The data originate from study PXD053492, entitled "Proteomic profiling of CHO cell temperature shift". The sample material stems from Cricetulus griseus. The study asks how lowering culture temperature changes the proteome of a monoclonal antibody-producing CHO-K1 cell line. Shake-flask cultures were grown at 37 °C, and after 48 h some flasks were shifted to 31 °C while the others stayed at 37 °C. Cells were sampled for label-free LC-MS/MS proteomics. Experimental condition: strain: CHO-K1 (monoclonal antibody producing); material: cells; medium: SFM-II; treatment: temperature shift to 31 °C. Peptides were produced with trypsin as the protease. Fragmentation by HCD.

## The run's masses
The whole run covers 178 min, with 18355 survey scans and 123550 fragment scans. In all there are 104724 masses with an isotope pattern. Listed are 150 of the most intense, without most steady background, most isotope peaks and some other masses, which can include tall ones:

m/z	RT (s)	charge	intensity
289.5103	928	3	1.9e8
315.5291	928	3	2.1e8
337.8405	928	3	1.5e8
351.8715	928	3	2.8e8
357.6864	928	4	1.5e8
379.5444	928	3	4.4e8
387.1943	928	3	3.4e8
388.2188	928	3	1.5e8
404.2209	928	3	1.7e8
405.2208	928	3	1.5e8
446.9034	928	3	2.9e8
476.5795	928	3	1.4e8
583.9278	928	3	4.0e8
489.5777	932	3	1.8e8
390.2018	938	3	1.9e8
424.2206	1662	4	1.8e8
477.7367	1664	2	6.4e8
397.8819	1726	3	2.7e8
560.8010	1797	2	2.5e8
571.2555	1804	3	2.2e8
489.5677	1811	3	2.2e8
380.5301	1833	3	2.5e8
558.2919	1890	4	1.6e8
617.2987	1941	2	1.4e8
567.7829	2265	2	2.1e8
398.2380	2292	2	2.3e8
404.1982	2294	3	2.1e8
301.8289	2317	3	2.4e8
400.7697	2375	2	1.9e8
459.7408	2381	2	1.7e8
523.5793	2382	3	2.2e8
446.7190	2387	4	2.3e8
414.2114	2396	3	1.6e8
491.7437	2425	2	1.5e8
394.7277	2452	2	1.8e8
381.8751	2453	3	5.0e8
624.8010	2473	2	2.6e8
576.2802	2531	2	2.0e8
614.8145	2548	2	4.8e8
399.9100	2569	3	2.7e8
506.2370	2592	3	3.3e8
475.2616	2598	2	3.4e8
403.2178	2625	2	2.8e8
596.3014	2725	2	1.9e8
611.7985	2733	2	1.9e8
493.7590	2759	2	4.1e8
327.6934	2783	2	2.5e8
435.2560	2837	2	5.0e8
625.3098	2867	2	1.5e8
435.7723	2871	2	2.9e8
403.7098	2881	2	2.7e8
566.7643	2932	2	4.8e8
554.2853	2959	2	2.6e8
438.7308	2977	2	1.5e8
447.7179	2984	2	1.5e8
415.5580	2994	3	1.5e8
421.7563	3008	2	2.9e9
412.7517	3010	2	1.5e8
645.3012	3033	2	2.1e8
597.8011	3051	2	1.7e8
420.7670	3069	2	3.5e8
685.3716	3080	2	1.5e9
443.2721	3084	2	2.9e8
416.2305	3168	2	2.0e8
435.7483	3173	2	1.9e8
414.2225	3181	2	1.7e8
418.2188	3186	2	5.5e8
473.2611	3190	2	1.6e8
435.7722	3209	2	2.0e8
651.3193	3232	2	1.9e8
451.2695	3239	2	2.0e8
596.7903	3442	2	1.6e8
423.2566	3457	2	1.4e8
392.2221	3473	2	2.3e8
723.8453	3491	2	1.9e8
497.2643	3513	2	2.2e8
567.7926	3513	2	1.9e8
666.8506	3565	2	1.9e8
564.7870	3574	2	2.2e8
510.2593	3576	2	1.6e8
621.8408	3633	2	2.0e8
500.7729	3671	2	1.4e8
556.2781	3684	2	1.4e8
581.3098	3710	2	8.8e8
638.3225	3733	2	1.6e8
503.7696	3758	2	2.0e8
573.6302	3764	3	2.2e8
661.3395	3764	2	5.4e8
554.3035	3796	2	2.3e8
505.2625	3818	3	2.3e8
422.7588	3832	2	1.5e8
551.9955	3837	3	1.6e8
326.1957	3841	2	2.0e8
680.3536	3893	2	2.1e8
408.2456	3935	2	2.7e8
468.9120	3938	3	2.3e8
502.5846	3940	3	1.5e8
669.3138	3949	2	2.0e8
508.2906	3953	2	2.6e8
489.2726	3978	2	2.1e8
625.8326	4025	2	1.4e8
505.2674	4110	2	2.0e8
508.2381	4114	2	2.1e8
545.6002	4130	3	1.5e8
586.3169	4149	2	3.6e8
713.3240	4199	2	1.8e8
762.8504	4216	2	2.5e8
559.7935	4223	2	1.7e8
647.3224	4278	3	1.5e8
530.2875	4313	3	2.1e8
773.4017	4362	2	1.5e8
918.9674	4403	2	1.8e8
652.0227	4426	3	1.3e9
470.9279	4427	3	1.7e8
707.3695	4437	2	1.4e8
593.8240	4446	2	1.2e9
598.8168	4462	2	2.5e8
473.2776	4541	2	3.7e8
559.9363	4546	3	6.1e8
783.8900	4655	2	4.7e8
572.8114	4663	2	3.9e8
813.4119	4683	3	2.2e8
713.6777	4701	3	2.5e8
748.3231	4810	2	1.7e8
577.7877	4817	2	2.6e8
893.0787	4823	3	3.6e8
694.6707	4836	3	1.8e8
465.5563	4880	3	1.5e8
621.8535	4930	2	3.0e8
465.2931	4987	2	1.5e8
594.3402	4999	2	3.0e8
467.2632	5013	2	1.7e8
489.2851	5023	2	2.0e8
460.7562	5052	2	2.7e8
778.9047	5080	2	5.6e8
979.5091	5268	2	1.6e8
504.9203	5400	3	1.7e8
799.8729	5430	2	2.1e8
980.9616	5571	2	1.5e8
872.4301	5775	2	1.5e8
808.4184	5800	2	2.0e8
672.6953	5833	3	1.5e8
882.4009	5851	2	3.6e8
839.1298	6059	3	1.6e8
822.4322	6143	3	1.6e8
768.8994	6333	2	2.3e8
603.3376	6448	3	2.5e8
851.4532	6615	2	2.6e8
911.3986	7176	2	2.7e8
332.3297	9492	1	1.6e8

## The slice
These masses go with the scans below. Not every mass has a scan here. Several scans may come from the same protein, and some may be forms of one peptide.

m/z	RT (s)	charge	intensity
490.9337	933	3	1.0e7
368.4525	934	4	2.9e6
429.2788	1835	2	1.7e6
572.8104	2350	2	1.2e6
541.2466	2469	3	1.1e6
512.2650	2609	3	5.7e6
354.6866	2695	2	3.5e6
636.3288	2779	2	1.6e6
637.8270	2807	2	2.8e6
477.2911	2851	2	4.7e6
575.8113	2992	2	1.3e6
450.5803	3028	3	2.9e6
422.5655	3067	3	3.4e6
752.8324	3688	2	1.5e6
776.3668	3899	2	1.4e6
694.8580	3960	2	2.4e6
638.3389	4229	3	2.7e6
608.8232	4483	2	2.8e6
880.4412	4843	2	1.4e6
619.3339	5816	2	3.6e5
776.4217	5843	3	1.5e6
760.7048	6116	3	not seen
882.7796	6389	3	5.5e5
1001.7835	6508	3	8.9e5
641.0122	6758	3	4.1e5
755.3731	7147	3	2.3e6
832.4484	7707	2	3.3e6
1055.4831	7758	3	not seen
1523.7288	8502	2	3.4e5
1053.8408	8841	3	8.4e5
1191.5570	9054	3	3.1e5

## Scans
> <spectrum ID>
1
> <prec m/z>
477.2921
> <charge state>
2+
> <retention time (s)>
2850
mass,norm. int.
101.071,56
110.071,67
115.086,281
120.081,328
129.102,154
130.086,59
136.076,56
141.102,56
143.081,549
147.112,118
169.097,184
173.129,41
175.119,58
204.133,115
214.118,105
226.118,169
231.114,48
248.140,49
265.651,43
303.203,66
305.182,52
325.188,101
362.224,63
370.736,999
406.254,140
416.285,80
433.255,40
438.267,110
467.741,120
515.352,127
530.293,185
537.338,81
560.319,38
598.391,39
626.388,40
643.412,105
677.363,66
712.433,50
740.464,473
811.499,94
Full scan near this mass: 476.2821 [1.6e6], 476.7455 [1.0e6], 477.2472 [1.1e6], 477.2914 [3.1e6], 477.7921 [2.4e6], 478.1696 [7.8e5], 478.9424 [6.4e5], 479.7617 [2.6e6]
Peptide call: AAAPQVLVGK, confident, 99%
From: NADH dehydrogenase [ubiquinone] flavoprotein 3, mitochondrial (Ndufv3, G3HLE5)
Ion assignments: 101.071 is imm(Q); 115.086 is a2; 129.102 is y1-H2O; 130.086 is y1-NH3; 141.102 is int(AP-CO); 143.081 is b2; 147.112 is y1; 169.097 is int(AP); 204.133 is y2; 214.118 is b3; 226.118 is int(PQ); 303.203 is y3; 325.188 is int(PQV); 362.224 is y7-NH3^2; 370.736 is y7^2; 406.254 is y8^2; 416.285 is y4; 433.255 is y9-NH3^2; 438.267 is int(PQVL); 515.352 is y5; 537.338 is int(PQVLV); 626.388 is y6-NH3; 643.412 is y6; 740.464 is y7; 811.499 is y8

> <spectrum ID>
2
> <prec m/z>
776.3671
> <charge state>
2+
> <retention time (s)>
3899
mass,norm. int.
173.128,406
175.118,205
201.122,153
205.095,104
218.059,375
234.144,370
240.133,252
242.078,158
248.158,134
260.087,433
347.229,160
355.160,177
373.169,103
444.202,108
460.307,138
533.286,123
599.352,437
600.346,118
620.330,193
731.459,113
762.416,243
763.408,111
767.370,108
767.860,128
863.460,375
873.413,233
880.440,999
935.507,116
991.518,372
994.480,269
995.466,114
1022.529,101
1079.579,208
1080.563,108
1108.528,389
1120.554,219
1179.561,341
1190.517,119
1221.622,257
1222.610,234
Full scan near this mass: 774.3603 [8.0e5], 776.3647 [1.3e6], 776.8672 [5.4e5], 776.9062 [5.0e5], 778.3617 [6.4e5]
Peptide call: DGSLANNPYSGDITK, confident, 99%
From: Ubiquitin-associated protein 2 (Ubap2, A0A8C2MDT5)
Ion assignments: 242.078 is b3-H2O; 248.158 is y2; 260.087 is b3; 355.160 is b4-H2O; 373.169 is b4; 444.202 is b5; 533.286 is y5; 620.330 is y6; 767.370 is parent-H2O^2; 767.860 is parent-NH3^2; 880.440 is y8; 994.480 is y9; 1108.528 is y10; 1179.561 is y11

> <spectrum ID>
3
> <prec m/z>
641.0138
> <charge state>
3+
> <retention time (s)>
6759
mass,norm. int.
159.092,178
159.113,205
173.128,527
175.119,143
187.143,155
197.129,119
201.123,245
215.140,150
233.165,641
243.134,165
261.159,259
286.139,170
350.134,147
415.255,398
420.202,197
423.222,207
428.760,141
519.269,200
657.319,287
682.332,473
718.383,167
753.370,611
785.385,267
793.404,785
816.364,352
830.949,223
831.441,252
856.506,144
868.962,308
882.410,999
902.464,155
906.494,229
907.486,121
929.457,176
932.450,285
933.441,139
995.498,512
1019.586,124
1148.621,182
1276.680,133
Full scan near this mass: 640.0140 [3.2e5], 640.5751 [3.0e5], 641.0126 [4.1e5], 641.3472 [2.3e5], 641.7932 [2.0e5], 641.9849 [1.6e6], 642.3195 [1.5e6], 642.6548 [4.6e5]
Peptide call: LFADVVQELLPEYKEK, fairly confident, 90%
From: DNA replication licensing factor MCM7 (Mcm7, A0A8C2MVH8)
Ion assignments: 233.165 is a2; 261.159 is b2; 286.139 is int(ADV); 793.404 is y6; 830.949 is y14^2; 902.464 is b8; 906.494 is y7; 1019.586 is y8; 1148.621 is y9; 1276.680 is y10
Apparently also in the isolation window: LSEEASQALIEAYVNMR/3 at m/z 641.99, with 175.119 is y1; 201.123 is b2; 420.202 is y3; 519.269 is y4; 682.332 is y5; 753.370 is y6; 882.410 is y7; 929.457 is b9; 995.498 is y8

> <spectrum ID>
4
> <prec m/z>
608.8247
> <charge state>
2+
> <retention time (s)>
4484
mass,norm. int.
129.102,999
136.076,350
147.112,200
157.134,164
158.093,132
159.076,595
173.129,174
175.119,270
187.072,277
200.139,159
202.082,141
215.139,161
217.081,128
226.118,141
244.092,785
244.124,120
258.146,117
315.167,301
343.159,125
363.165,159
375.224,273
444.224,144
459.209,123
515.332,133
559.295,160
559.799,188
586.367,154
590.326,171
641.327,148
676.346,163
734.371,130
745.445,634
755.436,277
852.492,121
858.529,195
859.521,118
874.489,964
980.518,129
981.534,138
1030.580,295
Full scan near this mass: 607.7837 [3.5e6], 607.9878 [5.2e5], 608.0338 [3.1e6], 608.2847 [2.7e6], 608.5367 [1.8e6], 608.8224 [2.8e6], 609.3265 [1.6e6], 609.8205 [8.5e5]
Peptide call: none found

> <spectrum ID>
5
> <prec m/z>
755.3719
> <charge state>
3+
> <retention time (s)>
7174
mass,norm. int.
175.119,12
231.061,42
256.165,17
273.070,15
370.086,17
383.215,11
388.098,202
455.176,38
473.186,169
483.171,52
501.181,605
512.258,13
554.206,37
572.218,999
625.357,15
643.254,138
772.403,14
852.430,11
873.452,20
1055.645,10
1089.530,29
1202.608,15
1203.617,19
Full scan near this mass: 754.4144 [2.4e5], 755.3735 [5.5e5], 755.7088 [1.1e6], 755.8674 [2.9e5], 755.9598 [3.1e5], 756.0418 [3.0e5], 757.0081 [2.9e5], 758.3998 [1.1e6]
Peptide call: TGFQQMAQGLLSETFLEAHR, fairly confident, 90%
From: DNA replication licensing factor MCM7 (Mcm7, A0A8C2MVH8)
Ion assignments: 175.119 is y1; 383.215 is y3; 512.258 is y4; 772.403 is y6; 873.452 is y7; 1089.530 is y9; 1202.608 is y10; 1203.617 is y10+i

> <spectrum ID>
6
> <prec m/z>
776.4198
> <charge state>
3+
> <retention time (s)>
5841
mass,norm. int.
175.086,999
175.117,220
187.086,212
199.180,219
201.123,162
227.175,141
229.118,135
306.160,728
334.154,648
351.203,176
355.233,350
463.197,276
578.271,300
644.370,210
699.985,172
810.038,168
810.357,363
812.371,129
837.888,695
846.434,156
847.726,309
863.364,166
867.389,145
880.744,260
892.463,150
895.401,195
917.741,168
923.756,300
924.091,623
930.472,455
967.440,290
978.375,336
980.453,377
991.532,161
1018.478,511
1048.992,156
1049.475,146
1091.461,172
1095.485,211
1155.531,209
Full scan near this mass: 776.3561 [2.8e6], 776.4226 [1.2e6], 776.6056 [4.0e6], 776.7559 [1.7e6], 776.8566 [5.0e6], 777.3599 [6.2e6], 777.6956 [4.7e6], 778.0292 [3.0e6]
Peptide call: LLQLPNMAVENIVSAHQPQPK, fairly confident, 90%
From: Ubiquitin-associated protein 2 (Ubap2, A0A8C2MDT5)
Ion assignments: 199.180 is a2; 227.175 is b2; 355.233 is b3; 892.463 is y8; 930.472 is y17^2; 991.532 is y9
Apparently also in the isolation window: FWEVISDEHGIDPTGTYHGDSDLQLDR/4 at m/z 776.35, with 334.154 is b2; 463.197 is b3; 644.370 is y5; 846.434 is y7; 1018.478 is y9; 1155.531 is y10

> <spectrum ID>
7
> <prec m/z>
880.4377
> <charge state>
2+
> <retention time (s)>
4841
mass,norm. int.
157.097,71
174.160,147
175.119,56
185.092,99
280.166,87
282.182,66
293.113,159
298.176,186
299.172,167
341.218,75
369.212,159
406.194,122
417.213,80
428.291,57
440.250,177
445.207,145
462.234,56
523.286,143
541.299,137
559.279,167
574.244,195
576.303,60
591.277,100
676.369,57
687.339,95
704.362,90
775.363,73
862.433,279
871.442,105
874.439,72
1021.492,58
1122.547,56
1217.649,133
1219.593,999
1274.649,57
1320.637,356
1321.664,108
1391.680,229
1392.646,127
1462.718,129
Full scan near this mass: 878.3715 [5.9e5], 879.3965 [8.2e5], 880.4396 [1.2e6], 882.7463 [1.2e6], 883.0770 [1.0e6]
Peptide call: SPLAATPTFVTDGETPR, fairly confident, 90%
From: Nuclear receptor subfamily 2 group C member 1 (Nr2c1, G3HBK3)
Ion assignments: 157.097 is a2; 175.119 is y1; 185.092 is b2; 280.166 is b3-H2O; 282.182 is int(PLA); 298.176 is b3; 341.218 is a4; 369.212 is b4; 440.250 is b5; 523.286 is b6-H2O; 541.299 is b6; 559.279 is y5; 687.339 is y13-H2O^2; 775.363 is y7; 871.442 is parent-H2O^2; 874.439 is y8; 1021.492 is y9; 1122.547 is y10; 1219.593 is y11; 1320.637 is y12; 1391.680 is y13; 1462.718 is y14

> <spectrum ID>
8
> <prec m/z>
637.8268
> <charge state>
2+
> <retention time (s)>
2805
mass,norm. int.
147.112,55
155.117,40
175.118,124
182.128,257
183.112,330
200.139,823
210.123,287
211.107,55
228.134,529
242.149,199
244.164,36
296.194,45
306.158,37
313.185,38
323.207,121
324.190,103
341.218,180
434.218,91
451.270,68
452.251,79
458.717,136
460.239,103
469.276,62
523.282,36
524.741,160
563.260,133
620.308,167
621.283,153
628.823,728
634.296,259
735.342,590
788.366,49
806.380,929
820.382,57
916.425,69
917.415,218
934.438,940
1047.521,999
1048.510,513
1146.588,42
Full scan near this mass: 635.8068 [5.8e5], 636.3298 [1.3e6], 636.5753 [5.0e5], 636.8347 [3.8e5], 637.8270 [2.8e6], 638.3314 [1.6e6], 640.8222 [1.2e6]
Peptide call: QVIQATAEQMR, confident, 99%
From: Ubiquitin-associated protein 2 (Ubap2, A0A8C2MDT5)
Ion assignments: 175.118 is y1; 200.139 is a2; 210.123 is b2-H2O; 211.107 is b2-NH3; 228.134 is b2; 242.149 is int(IQ); 306.158 is y2; 313.185 is int(IQA); 323.207 is b3-H2O; 324.190 is b3-NH3; 341.218 is b3; 434.218 is y3; 451.270 is b4-H2O; 452.251 is b4-NH3; 458.717 is y8-H2O^2; 469.276 is b4; 523.282 is b5-NH3; 563.260 is y4; 628.823 is parent-H2O^2; 634.296 is y5; 735.342 is y6; 788.366 is y7-H2O; 806.380 is y7; 916.425 is y8-H2O; 917.415 is y8-NH3; 934.438 is y8; 1047.521 is y9; 1146.588 is y10

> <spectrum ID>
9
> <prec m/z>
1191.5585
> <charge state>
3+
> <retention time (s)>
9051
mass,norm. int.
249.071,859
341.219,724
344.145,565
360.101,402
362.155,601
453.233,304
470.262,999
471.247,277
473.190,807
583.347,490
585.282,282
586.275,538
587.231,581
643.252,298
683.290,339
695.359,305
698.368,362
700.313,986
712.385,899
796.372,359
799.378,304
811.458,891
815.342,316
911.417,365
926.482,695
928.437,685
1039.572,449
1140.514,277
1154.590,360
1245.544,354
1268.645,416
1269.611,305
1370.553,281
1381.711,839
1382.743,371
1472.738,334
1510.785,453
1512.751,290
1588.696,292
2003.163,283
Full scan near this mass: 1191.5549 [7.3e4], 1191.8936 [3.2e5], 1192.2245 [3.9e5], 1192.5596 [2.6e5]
Peptide call: NLLELEVDLDNLELDDIDTTDINLDEDILDD, fairly confident, 90%
From: Coatomer subunit beta' (Copb2, A0A8C2L9G7)
Ion assignments: 249.071 is y2; 341.219 is b3; 344.145 is y3-H2O; 362.155 is y3; 453.233 is b4-NH3; 470.262 is b4; 471.247 is int(ELEV); 473.190 is int(ELDD); 583.347 is b5; 695.359 is b6-NH3; 712.385 is b6; 811.458 is b7; 926.482 is b8; 1039.572 is b9; 1154.590 is b10; 1268.645 is b11; 1381.711 is b12; 1510.785 is b13; 1588.696 is y14-H2O

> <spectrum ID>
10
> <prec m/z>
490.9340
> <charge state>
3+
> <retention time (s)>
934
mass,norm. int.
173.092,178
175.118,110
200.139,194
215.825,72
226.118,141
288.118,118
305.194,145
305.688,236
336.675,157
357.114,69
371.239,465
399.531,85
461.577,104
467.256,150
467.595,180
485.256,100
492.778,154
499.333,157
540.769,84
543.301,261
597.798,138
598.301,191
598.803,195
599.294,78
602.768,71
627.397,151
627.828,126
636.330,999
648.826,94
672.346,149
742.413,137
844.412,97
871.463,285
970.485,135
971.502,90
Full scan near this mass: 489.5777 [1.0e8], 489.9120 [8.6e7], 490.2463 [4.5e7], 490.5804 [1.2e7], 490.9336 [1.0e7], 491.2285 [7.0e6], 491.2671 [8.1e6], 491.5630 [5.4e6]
Peptide call: AKGETLEDQKPVR, confident, 99%
From: NADH dehydrogenase [ubiquinone] flavoprotein 3, mitochondrial (Ndufv3, G3HLE5)
Ion assignments: 175.118 is y1; 200.139 is b2; 288.118 is int(GET); 305.688 is y5-NH3^2; 371.239 is y3; 467.256 is y12^3; 467.595 is y12^3+i; 485.256 is parent-NH3^3; 492.778 is y8^2; 499.333 is y4; 543.301 is y9^2; 627.397 is y5; 627.828 is y11-NH3^2; 636.330 is y11^2; 742.413 is y6; 844.412 is b8; 871.463 is y7

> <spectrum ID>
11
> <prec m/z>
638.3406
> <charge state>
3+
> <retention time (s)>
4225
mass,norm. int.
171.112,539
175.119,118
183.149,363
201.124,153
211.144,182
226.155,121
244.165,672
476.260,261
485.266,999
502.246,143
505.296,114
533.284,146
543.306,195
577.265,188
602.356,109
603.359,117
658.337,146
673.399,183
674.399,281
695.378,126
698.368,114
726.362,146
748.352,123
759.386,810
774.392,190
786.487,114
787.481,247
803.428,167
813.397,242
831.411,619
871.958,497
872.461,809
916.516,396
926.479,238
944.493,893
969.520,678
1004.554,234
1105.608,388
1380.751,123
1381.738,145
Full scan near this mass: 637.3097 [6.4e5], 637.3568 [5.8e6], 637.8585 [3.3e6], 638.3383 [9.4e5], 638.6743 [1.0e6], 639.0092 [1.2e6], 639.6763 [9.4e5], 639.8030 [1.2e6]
Peptide call: AVAGPHPGGSLPLTDEGLPK, fairly confident, 90%
From: NADH dehydrogenase [ubiquinone] flavoprotein 3, mitochondrial (Ndufv3, G3HLE5)
Ion assignments: 171.112 is b2; 183.149 is int(LP-CO); 201.124 is int(SL); 211.144 is int(LP); 226.155 is y2-H2O; 244.165 is y2; 476.260 is y9-H2O^2; 485.266 is y9^2; 533.284 is b6; 543.306 is y5; 658.337 is y6; 726.362 is b9-H2O; 759.386 is y7; 813.397 is b10-H2O; 831.411 is b10; 871.958 is y18^2; 872.461 is y8; 926.479 is b11-H2O; 944.493 is b11; 969.520 is y9; 1380.751 is y14

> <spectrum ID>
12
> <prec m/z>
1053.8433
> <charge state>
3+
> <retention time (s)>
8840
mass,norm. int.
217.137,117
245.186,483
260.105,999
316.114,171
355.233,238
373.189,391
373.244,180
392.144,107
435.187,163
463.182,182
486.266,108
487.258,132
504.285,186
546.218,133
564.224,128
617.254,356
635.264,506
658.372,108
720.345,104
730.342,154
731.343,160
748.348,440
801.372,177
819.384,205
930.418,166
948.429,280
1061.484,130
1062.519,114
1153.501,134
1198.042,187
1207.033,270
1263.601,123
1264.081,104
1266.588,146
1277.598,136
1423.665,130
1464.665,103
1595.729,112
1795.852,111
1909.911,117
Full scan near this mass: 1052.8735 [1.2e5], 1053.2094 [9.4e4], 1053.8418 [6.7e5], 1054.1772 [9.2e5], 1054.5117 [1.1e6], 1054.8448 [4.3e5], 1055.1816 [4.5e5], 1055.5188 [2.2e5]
Peptide call: TAFDEAIAELDTLNEDSYKDSTLIMQLL, fairly confident, 90%
From: 14-3-3 protein theta (Ywhaq, A0A8C2N6A1)
Ion assignments: 245.186 is y2; 260.105 is int(MQ); 316.114 is int(DEA); 355.233 is y3-H2O; 373.189 is int(IMQ); 373.244 is y3; 392.144 is int(FDE); 435.187 is b4; 463.182 is int(AFDE); 487.258 is y4-NH3; 504.285 is y4; 546.218 is b5-H2O; 564.224 is b5; 617.254 is b6-H2O; 635.264 is b6; 730.342 is b7-H2O; 748.348 is b7; 801.372 is b8-H2O; 819.384 is b8; 930.418 is b9-H2O; 948.429 is b9; 1207.033 is b22-NH3^2; 1277.598 is b12

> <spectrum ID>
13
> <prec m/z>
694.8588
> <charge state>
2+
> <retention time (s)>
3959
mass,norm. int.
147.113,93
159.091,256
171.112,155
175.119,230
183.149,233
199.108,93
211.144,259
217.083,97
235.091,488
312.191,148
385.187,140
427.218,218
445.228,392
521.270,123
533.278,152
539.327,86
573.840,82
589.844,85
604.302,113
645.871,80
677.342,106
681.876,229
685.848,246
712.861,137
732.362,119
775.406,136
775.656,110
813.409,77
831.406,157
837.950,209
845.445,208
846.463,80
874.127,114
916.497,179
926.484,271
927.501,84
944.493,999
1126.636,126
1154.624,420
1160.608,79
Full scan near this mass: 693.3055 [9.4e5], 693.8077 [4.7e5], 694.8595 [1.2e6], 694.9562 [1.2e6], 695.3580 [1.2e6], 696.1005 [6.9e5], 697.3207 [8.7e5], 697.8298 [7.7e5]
Against scan 11, this peptide measures about 524.30 Da lighter. Shared peaks include that scan's b2, b6, b10 and b11. Moved by the same mass: scan 11's y7 to 235.091 (y2 here), y9 to 445.228 (y4 here).
Peptide call: AVAGPHPGGSLPLTD, fairly confident, 90%
From: NADH dehydrogenase [ubiquinone] flavoprotein 3, mitochondrial (Ndufv3, G3HLE5)
Ion assignments: 171.112 is b2; 183.149 is int(LP-CO); 211.144 is int(LP); 217.083 is y2-H2O; 235.091 is y2; 312.191 is int(PLT); 427.218 is y4-H2O; 445.228 is y4; 521.270 is b12^2; 533.278 is b6; 685.848 is parent-H2O^2; 831.406 is b10; 916.497 is a11; 926.484 is b11-H2O; 944.493 is b11; 1126.636 is a13; 1154.624 is b13

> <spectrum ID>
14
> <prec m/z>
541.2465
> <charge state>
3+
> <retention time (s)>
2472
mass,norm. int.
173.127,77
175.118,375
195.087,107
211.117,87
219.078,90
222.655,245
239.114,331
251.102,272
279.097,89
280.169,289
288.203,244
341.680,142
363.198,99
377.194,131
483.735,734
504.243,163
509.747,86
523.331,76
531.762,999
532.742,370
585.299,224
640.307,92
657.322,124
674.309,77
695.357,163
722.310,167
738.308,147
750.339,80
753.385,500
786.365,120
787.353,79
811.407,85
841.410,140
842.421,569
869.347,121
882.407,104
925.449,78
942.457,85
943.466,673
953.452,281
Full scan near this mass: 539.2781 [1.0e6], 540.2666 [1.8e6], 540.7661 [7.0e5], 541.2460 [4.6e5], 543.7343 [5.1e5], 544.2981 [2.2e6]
Peptide call: LGREEPAMSM[Oxidation]DANGK, leaning, 65%; LGREEPAM[Oxidation]SMDANGK, doubtful, 25%
From: Coatomer subunit beta' (Copb2, A0A8C2L9G7)
Ion assignments (best match): 341.680 is b6^2; 377.194 is b7^2; 504.243 is y5; 585.299 is b5; 674.309 is y7-CH4SO; 738.308 is y7; 753.385 is b7; 869.347 is y8; 953.452 is b9-H2O

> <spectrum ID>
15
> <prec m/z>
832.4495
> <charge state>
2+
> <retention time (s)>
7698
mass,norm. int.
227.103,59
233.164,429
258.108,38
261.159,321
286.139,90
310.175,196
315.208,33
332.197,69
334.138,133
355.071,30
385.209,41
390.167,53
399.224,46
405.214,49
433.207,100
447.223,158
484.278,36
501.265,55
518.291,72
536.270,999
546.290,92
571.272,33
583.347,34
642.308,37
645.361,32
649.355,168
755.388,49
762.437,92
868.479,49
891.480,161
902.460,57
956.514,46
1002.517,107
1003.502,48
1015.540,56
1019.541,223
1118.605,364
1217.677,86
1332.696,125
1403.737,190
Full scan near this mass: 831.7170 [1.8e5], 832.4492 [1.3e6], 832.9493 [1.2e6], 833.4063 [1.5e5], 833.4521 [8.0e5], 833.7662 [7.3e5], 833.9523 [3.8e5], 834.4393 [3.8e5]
Relative to scan 3, this peptide measures about 257.14 Da lighter. Shared peaks include scan 3's b2 and b8. Moved by the same mass: that scan's y6 to 536.270 (y4 here), y7 to 649.355 (y5 here), y8 to 762.437 (y6 here), y9 to 891.480 (y7 here), y10 to 1019.541 (y8 here).
Peptide call: LFADVVQELLPEYK, confident, 99%
From: DNA replication licensing factor MCM7 (Mcm7, A0A8C2MVH8)
Ion assignments: 227.103 is int(PE); 233.164 is a2; 258.108 is int(QE); 261.159 is b2; 286.139 is int(ADV); 310.175 is y2; 332.197 is b3; 334.138 is int(FAD); 385.209 is int(ADVV); 390.167 is int(PEY); 433.207 is int(FADV); 447.223 is b4; 484.278 is int(QELL); 501.265 is y8-H2O^2; 536.270 is y4; 546.290 is b5; 645.361 is b6; 649.355 is y5; 762.437 is y6; 891.480 is y7; 902.460 is b8; 1002.517 is y8-NH3; 1015.540 is b9; 1019.541 is y8; 1118.605 is y9; 1217.677 is y10; 1332.696 is y11; 1403.737 is y12

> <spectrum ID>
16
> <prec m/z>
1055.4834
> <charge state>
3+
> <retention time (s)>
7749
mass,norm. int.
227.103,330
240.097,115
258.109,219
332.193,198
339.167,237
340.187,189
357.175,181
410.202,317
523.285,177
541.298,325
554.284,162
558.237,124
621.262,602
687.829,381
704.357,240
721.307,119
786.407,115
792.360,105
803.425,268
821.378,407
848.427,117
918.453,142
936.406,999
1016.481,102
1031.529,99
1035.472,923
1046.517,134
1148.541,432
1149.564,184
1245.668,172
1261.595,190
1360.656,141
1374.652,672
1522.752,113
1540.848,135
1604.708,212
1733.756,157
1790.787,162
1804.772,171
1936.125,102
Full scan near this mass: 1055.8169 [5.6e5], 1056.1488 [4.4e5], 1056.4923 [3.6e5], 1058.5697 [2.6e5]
Peptide call: EQVALYVDLDDVAEDDPELVDSIC[Carbamidomethyl]ENAK, confident, 99%
From: DNA replication licensing factor MCM7 (Mcm7, A0A8C2MVH8)
Ion assignments: 227.103 is int(PE); 240.097 is b2-H2O; 258.109 is b2; 332.193 is y3; 339.167 is b3-H2O; 340.187 is int(PEL); 357.175 is b3; 410.202 is b4-H2O; 523.285 is b5-H2O; 541.298 is b5; 621.262 is y5; 687.829 is y12^2; 704.357 is b6; 786.407 is b7-NH3; 803.425 is b7; 821.378 is y7; 918.453 is b8; 936.406 is y8; 1031.529 is b9; 1035.472 is y9; 1261.595 is b11; 1360.656 is b12; 1374.652 is y12; 1604.708 is y14; 1733.756 is y15; 1790.787 is b16; 1804.772 is y16

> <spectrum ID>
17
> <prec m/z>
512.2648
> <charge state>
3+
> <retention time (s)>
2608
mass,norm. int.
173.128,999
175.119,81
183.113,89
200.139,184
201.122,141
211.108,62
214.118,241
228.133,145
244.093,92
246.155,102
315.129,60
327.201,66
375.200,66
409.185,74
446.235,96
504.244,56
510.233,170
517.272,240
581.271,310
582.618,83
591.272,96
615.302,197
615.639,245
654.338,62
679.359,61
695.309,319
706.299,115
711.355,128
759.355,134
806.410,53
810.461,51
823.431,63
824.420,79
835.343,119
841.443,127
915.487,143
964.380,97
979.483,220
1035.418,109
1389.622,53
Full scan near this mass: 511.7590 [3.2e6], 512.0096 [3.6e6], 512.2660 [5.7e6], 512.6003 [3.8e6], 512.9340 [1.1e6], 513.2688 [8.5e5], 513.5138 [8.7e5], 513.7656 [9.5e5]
Peptide call: LNEAKPSTIATSM[Oxidation]R, confident, 99%
From: Eukaryotic translation initiation factor 6 (Eif6, G3HAQ2)
Ion assignments: 175.119 is y1; 200.139 is a2; 211.108 is b2-NH3; 228.133 is b2; 315.129 is int(NEA); 409.185 is y3; 446.235 is y4-CH4SO; 510.233 is y4; 517.272 is y5-CH4SO; 581.271 is y5; 654.338 is y12^2; 679.359 is y13-CH4SO^2; 711.355 is y13^2; 823.431 is b8-H2O; 824.420 is b8-NH3; 841.443 is b8; 915.487 is y9-CH4SO; 979.483 is y9

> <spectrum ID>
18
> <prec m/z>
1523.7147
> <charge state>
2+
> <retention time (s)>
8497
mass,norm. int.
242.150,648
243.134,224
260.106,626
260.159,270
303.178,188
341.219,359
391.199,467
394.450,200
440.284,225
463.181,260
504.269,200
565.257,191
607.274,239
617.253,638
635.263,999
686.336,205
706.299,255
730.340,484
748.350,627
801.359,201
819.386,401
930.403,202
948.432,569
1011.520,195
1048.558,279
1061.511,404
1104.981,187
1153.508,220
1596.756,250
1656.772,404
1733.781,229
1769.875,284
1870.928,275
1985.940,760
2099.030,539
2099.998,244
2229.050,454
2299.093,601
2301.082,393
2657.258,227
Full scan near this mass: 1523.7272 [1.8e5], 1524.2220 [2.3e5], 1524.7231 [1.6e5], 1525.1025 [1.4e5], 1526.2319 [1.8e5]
Relative to scan 12, this peptide measures about 113.09 Da lighter. The peaks in common include scan 12's b6, b7, b8 and b9. Shifted by that mass: scan 12's y3 to 260.159 (y2 here), y4 to 391.199 (y3 here).
Peptide call: TAFDEAIAELDTLNEDSYKDSTLIMQL, fairly confident, 90%
From: 14-3-3 protein theta (Ywhaq, A0A8C2N6A1)
Ion assignments: 242.150 is y2-H2O; 243.134 is y2-NH3; 260.106 is int(MQ); 260.159 is y2; 391.199 is y3; 463.181 is int(AFDE); 607.274 is a6; 617.253 is b6-H2O; 635.263 is b6; 730.340 is b7-H2O; 748.350 is b7; 819.386 is b8; 930.403 is b9-H2O; 948.432 is b9; 1048.558 is y9; 1061.511 is b10; 1656.772 is y14; 1769.875 is y15; 1870.928 is y16; 1985.940 is y17; 2099.030 is y18; 2299.093 is y20

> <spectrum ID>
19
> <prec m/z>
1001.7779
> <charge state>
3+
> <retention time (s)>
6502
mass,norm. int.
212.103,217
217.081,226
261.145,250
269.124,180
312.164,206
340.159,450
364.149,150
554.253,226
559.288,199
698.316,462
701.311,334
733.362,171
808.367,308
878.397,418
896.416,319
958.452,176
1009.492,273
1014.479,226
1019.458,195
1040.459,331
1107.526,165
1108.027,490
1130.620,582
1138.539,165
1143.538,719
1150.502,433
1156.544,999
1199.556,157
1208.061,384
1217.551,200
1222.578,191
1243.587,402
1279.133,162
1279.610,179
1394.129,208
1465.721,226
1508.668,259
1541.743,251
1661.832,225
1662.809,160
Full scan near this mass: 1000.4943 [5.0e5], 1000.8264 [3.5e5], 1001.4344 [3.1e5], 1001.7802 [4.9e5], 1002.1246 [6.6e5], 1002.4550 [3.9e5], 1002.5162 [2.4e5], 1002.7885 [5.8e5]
Peptide call: SEDDAAEAGELSGEELKQ[Deamidated]IAEEDFYEK, leaning, 75%
From: DNA replication licensing factor MCM7 (Mcm7, A0A8C2MVH8), if the peptide is right
Ion assignments: 217.081 is b2; 701.311 is y5; 958.452 is y16^2; 1108.027 is y19^2; 1143.538 is y9; 1199.556 is y21-NH3^2; 1208.061 is y21^2; 1243.587 is y22^2; 1394.129 is y25^2

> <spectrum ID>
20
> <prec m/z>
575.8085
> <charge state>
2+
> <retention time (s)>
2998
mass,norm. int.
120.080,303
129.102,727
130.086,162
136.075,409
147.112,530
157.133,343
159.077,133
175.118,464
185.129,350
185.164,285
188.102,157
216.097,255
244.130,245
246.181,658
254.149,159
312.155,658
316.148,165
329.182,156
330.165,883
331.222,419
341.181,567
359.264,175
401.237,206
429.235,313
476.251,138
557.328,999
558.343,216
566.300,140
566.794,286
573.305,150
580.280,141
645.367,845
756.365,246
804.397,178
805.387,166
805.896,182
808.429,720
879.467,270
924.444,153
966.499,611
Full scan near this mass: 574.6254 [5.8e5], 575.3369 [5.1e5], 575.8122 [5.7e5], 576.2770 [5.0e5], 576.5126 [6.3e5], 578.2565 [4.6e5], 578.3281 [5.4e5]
Peptide call: LASAYGATQLR, fairly confident, 90%
From: Galectin-3-binding protein (Lgals3bp, G3H3E4)
Ion assignments: 136.075 is imm(Y); 157.133 is a2; 175.118 is y1; 185.129 is b2; 254.149 is b3-H2O; 645.367 is y6; 808.429 is y7; 879.467 is y8; 966.499 is y9

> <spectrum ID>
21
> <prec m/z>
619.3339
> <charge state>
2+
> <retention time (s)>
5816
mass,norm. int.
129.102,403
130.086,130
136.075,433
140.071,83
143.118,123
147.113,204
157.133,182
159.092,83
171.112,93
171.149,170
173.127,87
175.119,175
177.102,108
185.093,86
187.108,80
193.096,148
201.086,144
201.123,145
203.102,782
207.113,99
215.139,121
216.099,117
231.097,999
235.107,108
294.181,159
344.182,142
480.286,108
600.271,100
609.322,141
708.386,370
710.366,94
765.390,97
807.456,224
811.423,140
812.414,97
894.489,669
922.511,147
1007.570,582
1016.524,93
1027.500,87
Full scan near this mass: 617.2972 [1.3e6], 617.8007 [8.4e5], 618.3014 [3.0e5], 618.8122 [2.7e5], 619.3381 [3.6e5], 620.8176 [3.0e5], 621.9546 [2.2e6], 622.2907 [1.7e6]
Peptide call: TELSVVESVFK, confident, 99%
From: Eukaryotic translation initiation factor 6 (Eif6, G3HAQ2)
Ion assignments: 129.102 is y1-H2O; 130.086 is y1-NH3; 147.113 is y1; 173.127 is int(LS-CO); 187.108 is int(SV); 201.123 is int(LS); 203.102 is a2; 231.097 is b2; 294.181 is y2; 344.182 is b3; 480.286 is y4; 609.322 is y5; 708.386 is y6; 807.456 is y7; 894.489 is y8; 1007.570 is y9

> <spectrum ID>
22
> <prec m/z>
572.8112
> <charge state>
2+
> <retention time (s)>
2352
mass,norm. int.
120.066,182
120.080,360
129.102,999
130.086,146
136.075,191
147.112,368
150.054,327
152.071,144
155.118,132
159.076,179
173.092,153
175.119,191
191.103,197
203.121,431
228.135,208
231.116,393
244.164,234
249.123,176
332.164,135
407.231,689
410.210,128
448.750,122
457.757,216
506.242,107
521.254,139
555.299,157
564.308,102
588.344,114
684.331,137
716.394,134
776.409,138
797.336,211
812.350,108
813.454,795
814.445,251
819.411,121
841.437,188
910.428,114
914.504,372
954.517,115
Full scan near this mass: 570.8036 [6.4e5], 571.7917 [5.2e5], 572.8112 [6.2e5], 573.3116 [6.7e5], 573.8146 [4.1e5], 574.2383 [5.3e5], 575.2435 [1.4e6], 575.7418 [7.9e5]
Relative to scan 17, this peptide measures about 390.16 Da lighter. The peaks in common include that scan's b2 and b8. Shifted by that mass: scan 17's y4 to 120.066 (y1 here), y5 to 191.103 (y2 here).
Peptide call: LNEAKPSTIAT, tentative, 55%
From: Eukaryotic translation initiation factor 6 (Eif6, G3HAQ2), if the peptide is right
Ion assignments: 120.066 is y1; 173.092 is y2-H2O; 191.103 is y2; 228.135 is b2; 410.210 is b4-H2O; 564.308 is parent-NH3^2; 841.437 is b8; 954.517 is b9

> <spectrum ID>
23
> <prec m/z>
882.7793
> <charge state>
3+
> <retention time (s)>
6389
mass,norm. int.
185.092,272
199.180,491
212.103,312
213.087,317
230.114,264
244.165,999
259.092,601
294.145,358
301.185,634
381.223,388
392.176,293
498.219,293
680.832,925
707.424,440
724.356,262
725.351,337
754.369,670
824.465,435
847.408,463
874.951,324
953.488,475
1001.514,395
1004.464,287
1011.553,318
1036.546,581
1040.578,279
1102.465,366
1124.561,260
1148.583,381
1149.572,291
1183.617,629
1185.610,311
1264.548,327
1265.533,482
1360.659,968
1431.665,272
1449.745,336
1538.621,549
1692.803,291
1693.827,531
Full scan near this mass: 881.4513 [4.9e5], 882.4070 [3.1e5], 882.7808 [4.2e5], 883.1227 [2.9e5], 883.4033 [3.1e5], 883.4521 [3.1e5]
Peptide call: QTVADQVLVGSYCVFSNQGGLVHPK, fairly confident, 90%
From: Eukaryotic translation initiation factor 6 (Eif6, G3HAQ2)
Ion assignments: 212.103 is b2-H2O; 213.087 is b2-NH3; 230.114 is b2; 244.165 is y2; 301.185 is a3; 381.223 is y3; 498.219 is b5-NH3; 707.424 is y7; 724.356 is b7-H2O; 725.351 is b7-NH3; 1011.553 is b10; 1036.546 is y10; 1183.617 is y11; 1692.803 is y16

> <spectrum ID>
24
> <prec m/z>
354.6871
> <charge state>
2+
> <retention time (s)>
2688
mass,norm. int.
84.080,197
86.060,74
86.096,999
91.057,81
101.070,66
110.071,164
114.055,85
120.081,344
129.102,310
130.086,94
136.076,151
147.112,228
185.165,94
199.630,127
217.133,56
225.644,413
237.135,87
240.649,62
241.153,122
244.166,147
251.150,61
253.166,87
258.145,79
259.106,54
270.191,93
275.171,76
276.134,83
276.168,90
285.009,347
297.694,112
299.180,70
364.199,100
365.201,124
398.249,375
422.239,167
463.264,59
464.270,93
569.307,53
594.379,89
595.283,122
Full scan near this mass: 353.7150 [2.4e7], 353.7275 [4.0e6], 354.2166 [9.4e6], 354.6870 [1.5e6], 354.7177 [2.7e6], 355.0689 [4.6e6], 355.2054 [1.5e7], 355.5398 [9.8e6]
Peptide call: no reliable match

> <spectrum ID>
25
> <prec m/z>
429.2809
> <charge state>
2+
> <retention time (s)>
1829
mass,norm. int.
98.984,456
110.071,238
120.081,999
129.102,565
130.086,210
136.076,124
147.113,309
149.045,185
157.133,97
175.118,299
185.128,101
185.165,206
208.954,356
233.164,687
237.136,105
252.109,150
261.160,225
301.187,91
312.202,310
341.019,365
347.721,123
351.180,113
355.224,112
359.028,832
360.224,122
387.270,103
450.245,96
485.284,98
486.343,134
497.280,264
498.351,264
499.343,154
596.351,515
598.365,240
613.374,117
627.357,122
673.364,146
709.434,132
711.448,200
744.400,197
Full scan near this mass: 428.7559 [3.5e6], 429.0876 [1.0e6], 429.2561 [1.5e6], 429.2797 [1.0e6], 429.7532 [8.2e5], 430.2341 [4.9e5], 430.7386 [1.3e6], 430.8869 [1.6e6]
Peptide call: unknown

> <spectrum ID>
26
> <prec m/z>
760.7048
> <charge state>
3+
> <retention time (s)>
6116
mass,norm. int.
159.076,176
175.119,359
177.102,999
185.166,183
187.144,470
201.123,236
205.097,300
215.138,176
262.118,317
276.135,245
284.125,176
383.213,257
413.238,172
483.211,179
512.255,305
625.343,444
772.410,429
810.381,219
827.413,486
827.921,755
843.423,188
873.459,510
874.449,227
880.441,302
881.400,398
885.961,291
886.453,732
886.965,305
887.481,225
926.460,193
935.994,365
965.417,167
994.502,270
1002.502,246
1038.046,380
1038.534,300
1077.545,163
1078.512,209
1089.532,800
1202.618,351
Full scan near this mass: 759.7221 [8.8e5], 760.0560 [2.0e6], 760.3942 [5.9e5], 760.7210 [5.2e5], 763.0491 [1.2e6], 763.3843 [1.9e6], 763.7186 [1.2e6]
Relative to scan 5, this peptide measures about 16.00 Da heavier. The peaks in common include scan 5's y1, y3, y4, y6, y7, y9 and y10.
Peptide call: TGFQQM[Oxidation]AQGLLSETFLEAHR, confident, 99%
From: DNA replication licensing factor MCM7 (Mcm7, A0A8C2MVH8)
Ion assignments: 159.076 is b2; 175.119 is y1; 383.213 is y3; 512.255 is y4; 625.343 is y5; 772.410 is y6; 873.459 is y7; 965.417 is b9; 1002.502 is y8; 1089.532 is y9; 1202.618 is y10

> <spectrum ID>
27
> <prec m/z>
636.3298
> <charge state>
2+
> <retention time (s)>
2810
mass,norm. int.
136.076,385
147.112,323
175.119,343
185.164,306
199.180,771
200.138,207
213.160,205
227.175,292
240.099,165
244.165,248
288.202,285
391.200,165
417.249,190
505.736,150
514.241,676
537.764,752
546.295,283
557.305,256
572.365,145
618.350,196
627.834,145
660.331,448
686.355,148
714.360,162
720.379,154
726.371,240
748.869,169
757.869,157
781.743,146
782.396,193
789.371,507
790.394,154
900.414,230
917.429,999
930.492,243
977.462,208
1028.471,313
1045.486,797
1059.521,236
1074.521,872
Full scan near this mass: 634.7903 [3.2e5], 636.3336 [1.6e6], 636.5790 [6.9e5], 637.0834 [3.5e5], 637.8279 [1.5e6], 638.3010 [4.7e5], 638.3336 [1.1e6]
Peptide call: LLQQENEELR, confident, 99%
From: Tight junction-associated protein 1 (H671_1g1526, A0A061IQH4)
Ion assignments: 175.119 is y1; 199.180 is a2; 227.175 is b2; 288.202 is y2; 417.249 is y3; 514.241 is y8-H2O^2; 546.295 is y4; 660.331 is y5; 726.371 is b6; 789.371 is y6; 900.414 is y7-NH3; 917.429 is y7; 1028.471 is y8-NH3; 1045.486 is y8

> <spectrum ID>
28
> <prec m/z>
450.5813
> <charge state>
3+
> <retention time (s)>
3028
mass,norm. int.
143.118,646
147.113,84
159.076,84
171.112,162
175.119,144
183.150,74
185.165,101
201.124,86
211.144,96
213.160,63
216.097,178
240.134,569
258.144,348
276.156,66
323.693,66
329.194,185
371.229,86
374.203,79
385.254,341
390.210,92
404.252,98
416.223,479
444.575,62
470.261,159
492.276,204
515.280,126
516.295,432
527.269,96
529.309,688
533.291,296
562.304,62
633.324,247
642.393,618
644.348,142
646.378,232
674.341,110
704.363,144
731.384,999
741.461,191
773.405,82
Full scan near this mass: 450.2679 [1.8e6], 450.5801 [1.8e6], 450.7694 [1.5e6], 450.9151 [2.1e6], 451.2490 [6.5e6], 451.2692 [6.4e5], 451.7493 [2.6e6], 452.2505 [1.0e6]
Peptide call: [Acetyl]-ALKDYAIEKEK, confident, 99%
From: DNA replication licensing factor MCM7 (Mcm7, A0A8C2MVH8)
Ion assignments: 147.113 is y1; 258.144 is y2-H2O; 276.156 is y2; 323.693 is y5^2; 404.252 is y3; 444.575 is parent-H2O^3; 470.261 is b4; 515.280 is y4-H2O; 533.291 is y4; 562.304 is y9^2; 633.324 is b5; 646.378 is y5; 704.363 is b6
Apparently also in the isolation window: GTVLLSGPR/2 at m/z 450.27, with 159.076 is b2; 175.119 is y1; 329.194 is y3; 371.229 is b4; 416.223 is y4; 529.309 is y5; 642.393 is y6; 741.461 is y7

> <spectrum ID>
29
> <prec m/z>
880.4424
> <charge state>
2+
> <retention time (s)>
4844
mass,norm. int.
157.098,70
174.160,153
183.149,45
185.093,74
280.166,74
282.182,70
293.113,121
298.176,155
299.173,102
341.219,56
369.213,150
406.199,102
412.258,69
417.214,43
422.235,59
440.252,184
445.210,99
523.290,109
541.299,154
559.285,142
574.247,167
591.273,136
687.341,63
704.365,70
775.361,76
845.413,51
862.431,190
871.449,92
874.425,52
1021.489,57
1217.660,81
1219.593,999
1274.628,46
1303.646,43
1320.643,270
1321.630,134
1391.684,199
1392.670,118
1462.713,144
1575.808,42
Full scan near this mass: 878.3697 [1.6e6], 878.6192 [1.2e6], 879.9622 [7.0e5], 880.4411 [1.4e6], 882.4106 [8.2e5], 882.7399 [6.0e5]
The same precursor as scan 7 and at about the same time. Shared peaks include scan 7's y5, y7, y8, y9, y11, y12, y13 and y14.
Peptide call: SPLAATPTFVTDGETPR, confident, 99%
From: Nuclear receptor subfamily 2 group C member 1 (Nr2c1, G3HBK3)
Ion assignments: 157.098 is a2; 185.093 is b2; 280.166 is b3-H2O; 282.182 is int(PLA); 298.176 is b3; 341.219 is a4; 369.213 is b4; 412.258 is a5; 422.235 is b5-H2O; 440.252 is b5; 523.290 is b6-H2O; 541.299 is b6; 559.285 is y5; 687.341 is y13-H2O^2; 775.361 is y7; 871.449 is parent-H2O^2; 874.425 is y8; 1021.489 is y9; 1219.593 is y11; 1320.643 is y12; 1391.684 is y13; 1462.713 is y14; 1575.808 is y15

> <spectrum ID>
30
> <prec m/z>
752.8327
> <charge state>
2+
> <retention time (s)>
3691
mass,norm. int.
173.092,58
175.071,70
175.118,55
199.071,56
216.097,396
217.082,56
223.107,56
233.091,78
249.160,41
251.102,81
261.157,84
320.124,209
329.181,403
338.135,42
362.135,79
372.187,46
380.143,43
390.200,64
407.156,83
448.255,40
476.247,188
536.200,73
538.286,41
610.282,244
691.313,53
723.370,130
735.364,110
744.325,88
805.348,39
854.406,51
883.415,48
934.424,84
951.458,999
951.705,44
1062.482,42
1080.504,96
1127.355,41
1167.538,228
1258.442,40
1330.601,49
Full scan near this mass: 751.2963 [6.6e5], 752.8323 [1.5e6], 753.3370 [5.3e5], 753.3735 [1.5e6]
Peptide call: SSYSEPMIGYENK, confident, 99%
From: Galectin-3-binding protein (Lgals3bp, G3H3E4)
Ion assignments: 175.071 is b2; 199.071 is int(SE-H2O); 217.082 is int(SE); 223.107 is int(SY-CO); 233.091 is int(SY-H2O); 251.102 is int(SY); 261.157 is y2; 320.124 is b3-H2O; 338.135 is b3; 362.135 is int(YSE-H2O); 372.187 is y3-H2O; 380.143 is int(YSE); 390.200 is y3; 407.156 is b4-H2O; 536.200 is b5-H2O; 610.282 is y5; 691.313 is int(PMIGYE); 723.370 is y6; 744.325 is parent-NH3^2; 854.406 is y7; 934.424 is y8-NH3; 951.458 is y8; 1062.482 is y9-H2O; 1080.504 is y9; 1167.538 is y10; 1330.601 is y11

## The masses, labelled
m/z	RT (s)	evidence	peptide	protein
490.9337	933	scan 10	AKGETLEDQKPVR	Ndufv3
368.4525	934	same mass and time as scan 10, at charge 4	AKGETLEDQKPVR	Ndufv3
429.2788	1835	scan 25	unknown	-
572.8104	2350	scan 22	LNEAKPSTIAT (uncertain)	Eif6, if the peptide is right
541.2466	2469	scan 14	LGREEPAMSM[Oxidation]DANGK (site uncertain)	Copb2
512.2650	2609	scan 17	LNEAKPSTIATSM[Oxidation]R	Eif6
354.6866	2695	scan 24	unknown	-
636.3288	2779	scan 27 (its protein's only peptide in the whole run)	LLQQENEELR	Tight junction-associated protein 1 (A0A061IQH4) (rests on one peptide)
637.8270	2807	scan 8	QVIQATAEQMR	Ubap2
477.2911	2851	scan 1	AAAPQVLVGK	Ndufv3
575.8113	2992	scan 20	LASAYGATQLR	Lgals3bp
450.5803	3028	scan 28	[Acetyl]-ALKDYAIEKEK	Mcm7
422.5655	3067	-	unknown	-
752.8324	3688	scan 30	SSYSEPMIGYENK	Lgals3bp
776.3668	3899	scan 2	DGSLANNPYSGDITK	Ubap2
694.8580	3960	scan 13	AVAGPHPGGSLPLTD	Ndufv3
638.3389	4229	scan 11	AVAGPHPGGSLPLTDEGLPK	Ndufv3
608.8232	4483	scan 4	unknown	-
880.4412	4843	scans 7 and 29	SPLAATPTFVTDGETPR	Nr2c1
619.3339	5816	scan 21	TELSVVESVFK	Eif6
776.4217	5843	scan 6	LLQLPNMAVENIVSAHQPQPK	Ubap2
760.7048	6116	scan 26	TGFQQM[Oxidation]AQGLLSETFLEAHR	Mcm7
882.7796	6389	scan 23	QTVADQVLVGSYCVFSNQGGLVHPK	Eif6
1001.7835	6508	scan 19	SEDDAAEAGELSGEELKQ[Deamidated]IAEEDFYEK (uncertain)	Mcm7, if the peptide is right
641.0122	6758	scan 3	LFADVVQELLPEYKEK	Mcm7
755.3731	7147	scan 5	TGFQQMAQGLLSETFLEAHR	Mcm7
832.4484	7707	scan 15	LFADVVQELLPEYK	Mcm7
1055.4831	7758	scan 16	EQVALYVDLDDVAEDDPELVDSIC[Carbamidomethyl]ENAK	Mcm7
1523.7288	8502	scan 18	TAFDEAIAELDTLNEDSYKDSTLIMQL	Ywhaq
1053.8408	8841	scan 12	TAFDEAIAELDTLNEDSYKDSTLIMQLL	Ywhaq
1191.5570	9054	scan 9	NLLELEVDLDNLELDDIDTTDINLDEDILDD	Copb2

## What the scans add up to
- Scans 1, 10, 11 and 13: 4 peptides of NADH dehydrogenase [ubiquinone] flavoprotein 3, mitochondrial (Ndufv3, G3HLE5). These scans cover residues 94-113, 338-347 and 361-373 of its 472 residues.
- Scans 2, 6 and 8: 3 peptides of Ubiquitin-associated protein 2 (Ubap2, A0A8C2MDT5). These scans cover residues 30-40, 479-499 and 860-874 of its 1125 residues.
- Scans 3, 5, 15, 16, 26 and 28: 5 peptides of DNA replication licensing factor MCM7 (Mcm7, A0A8C2MVH8). These scans cover residues 2-12, 44-71, 76-91 and 283-302 of its 719 residues. Scan 19 may belong here too.
- Scans 9 and 14: 2 peptides of Coatomer subunit beta' (Copb2, A0A8C2L9G7). These scans cover residues 299-313 and 875-905 of its 905 residues.
- Scans 12 and 18: 2 peptides of 14-3-3 protein theta (Ywhaq, A0A8C2N6A1). These scans cover residues 194-221 of its 245 residues.
- Scans 17, 21 and 23: 3 peptides of Eukaryotic translation initiation factor 6 (Eif6, G3HAQ2). These scans cover residues 140-164 and 213-237 of its 245 residues. Scan 22 may belong here too.
- Scans 20 and 30: 2 peptides of Galectin-3-binding protein (Lgals3bp, G3H3E4). These scans cover residues 230-240 and 498-510 of its 574 residues.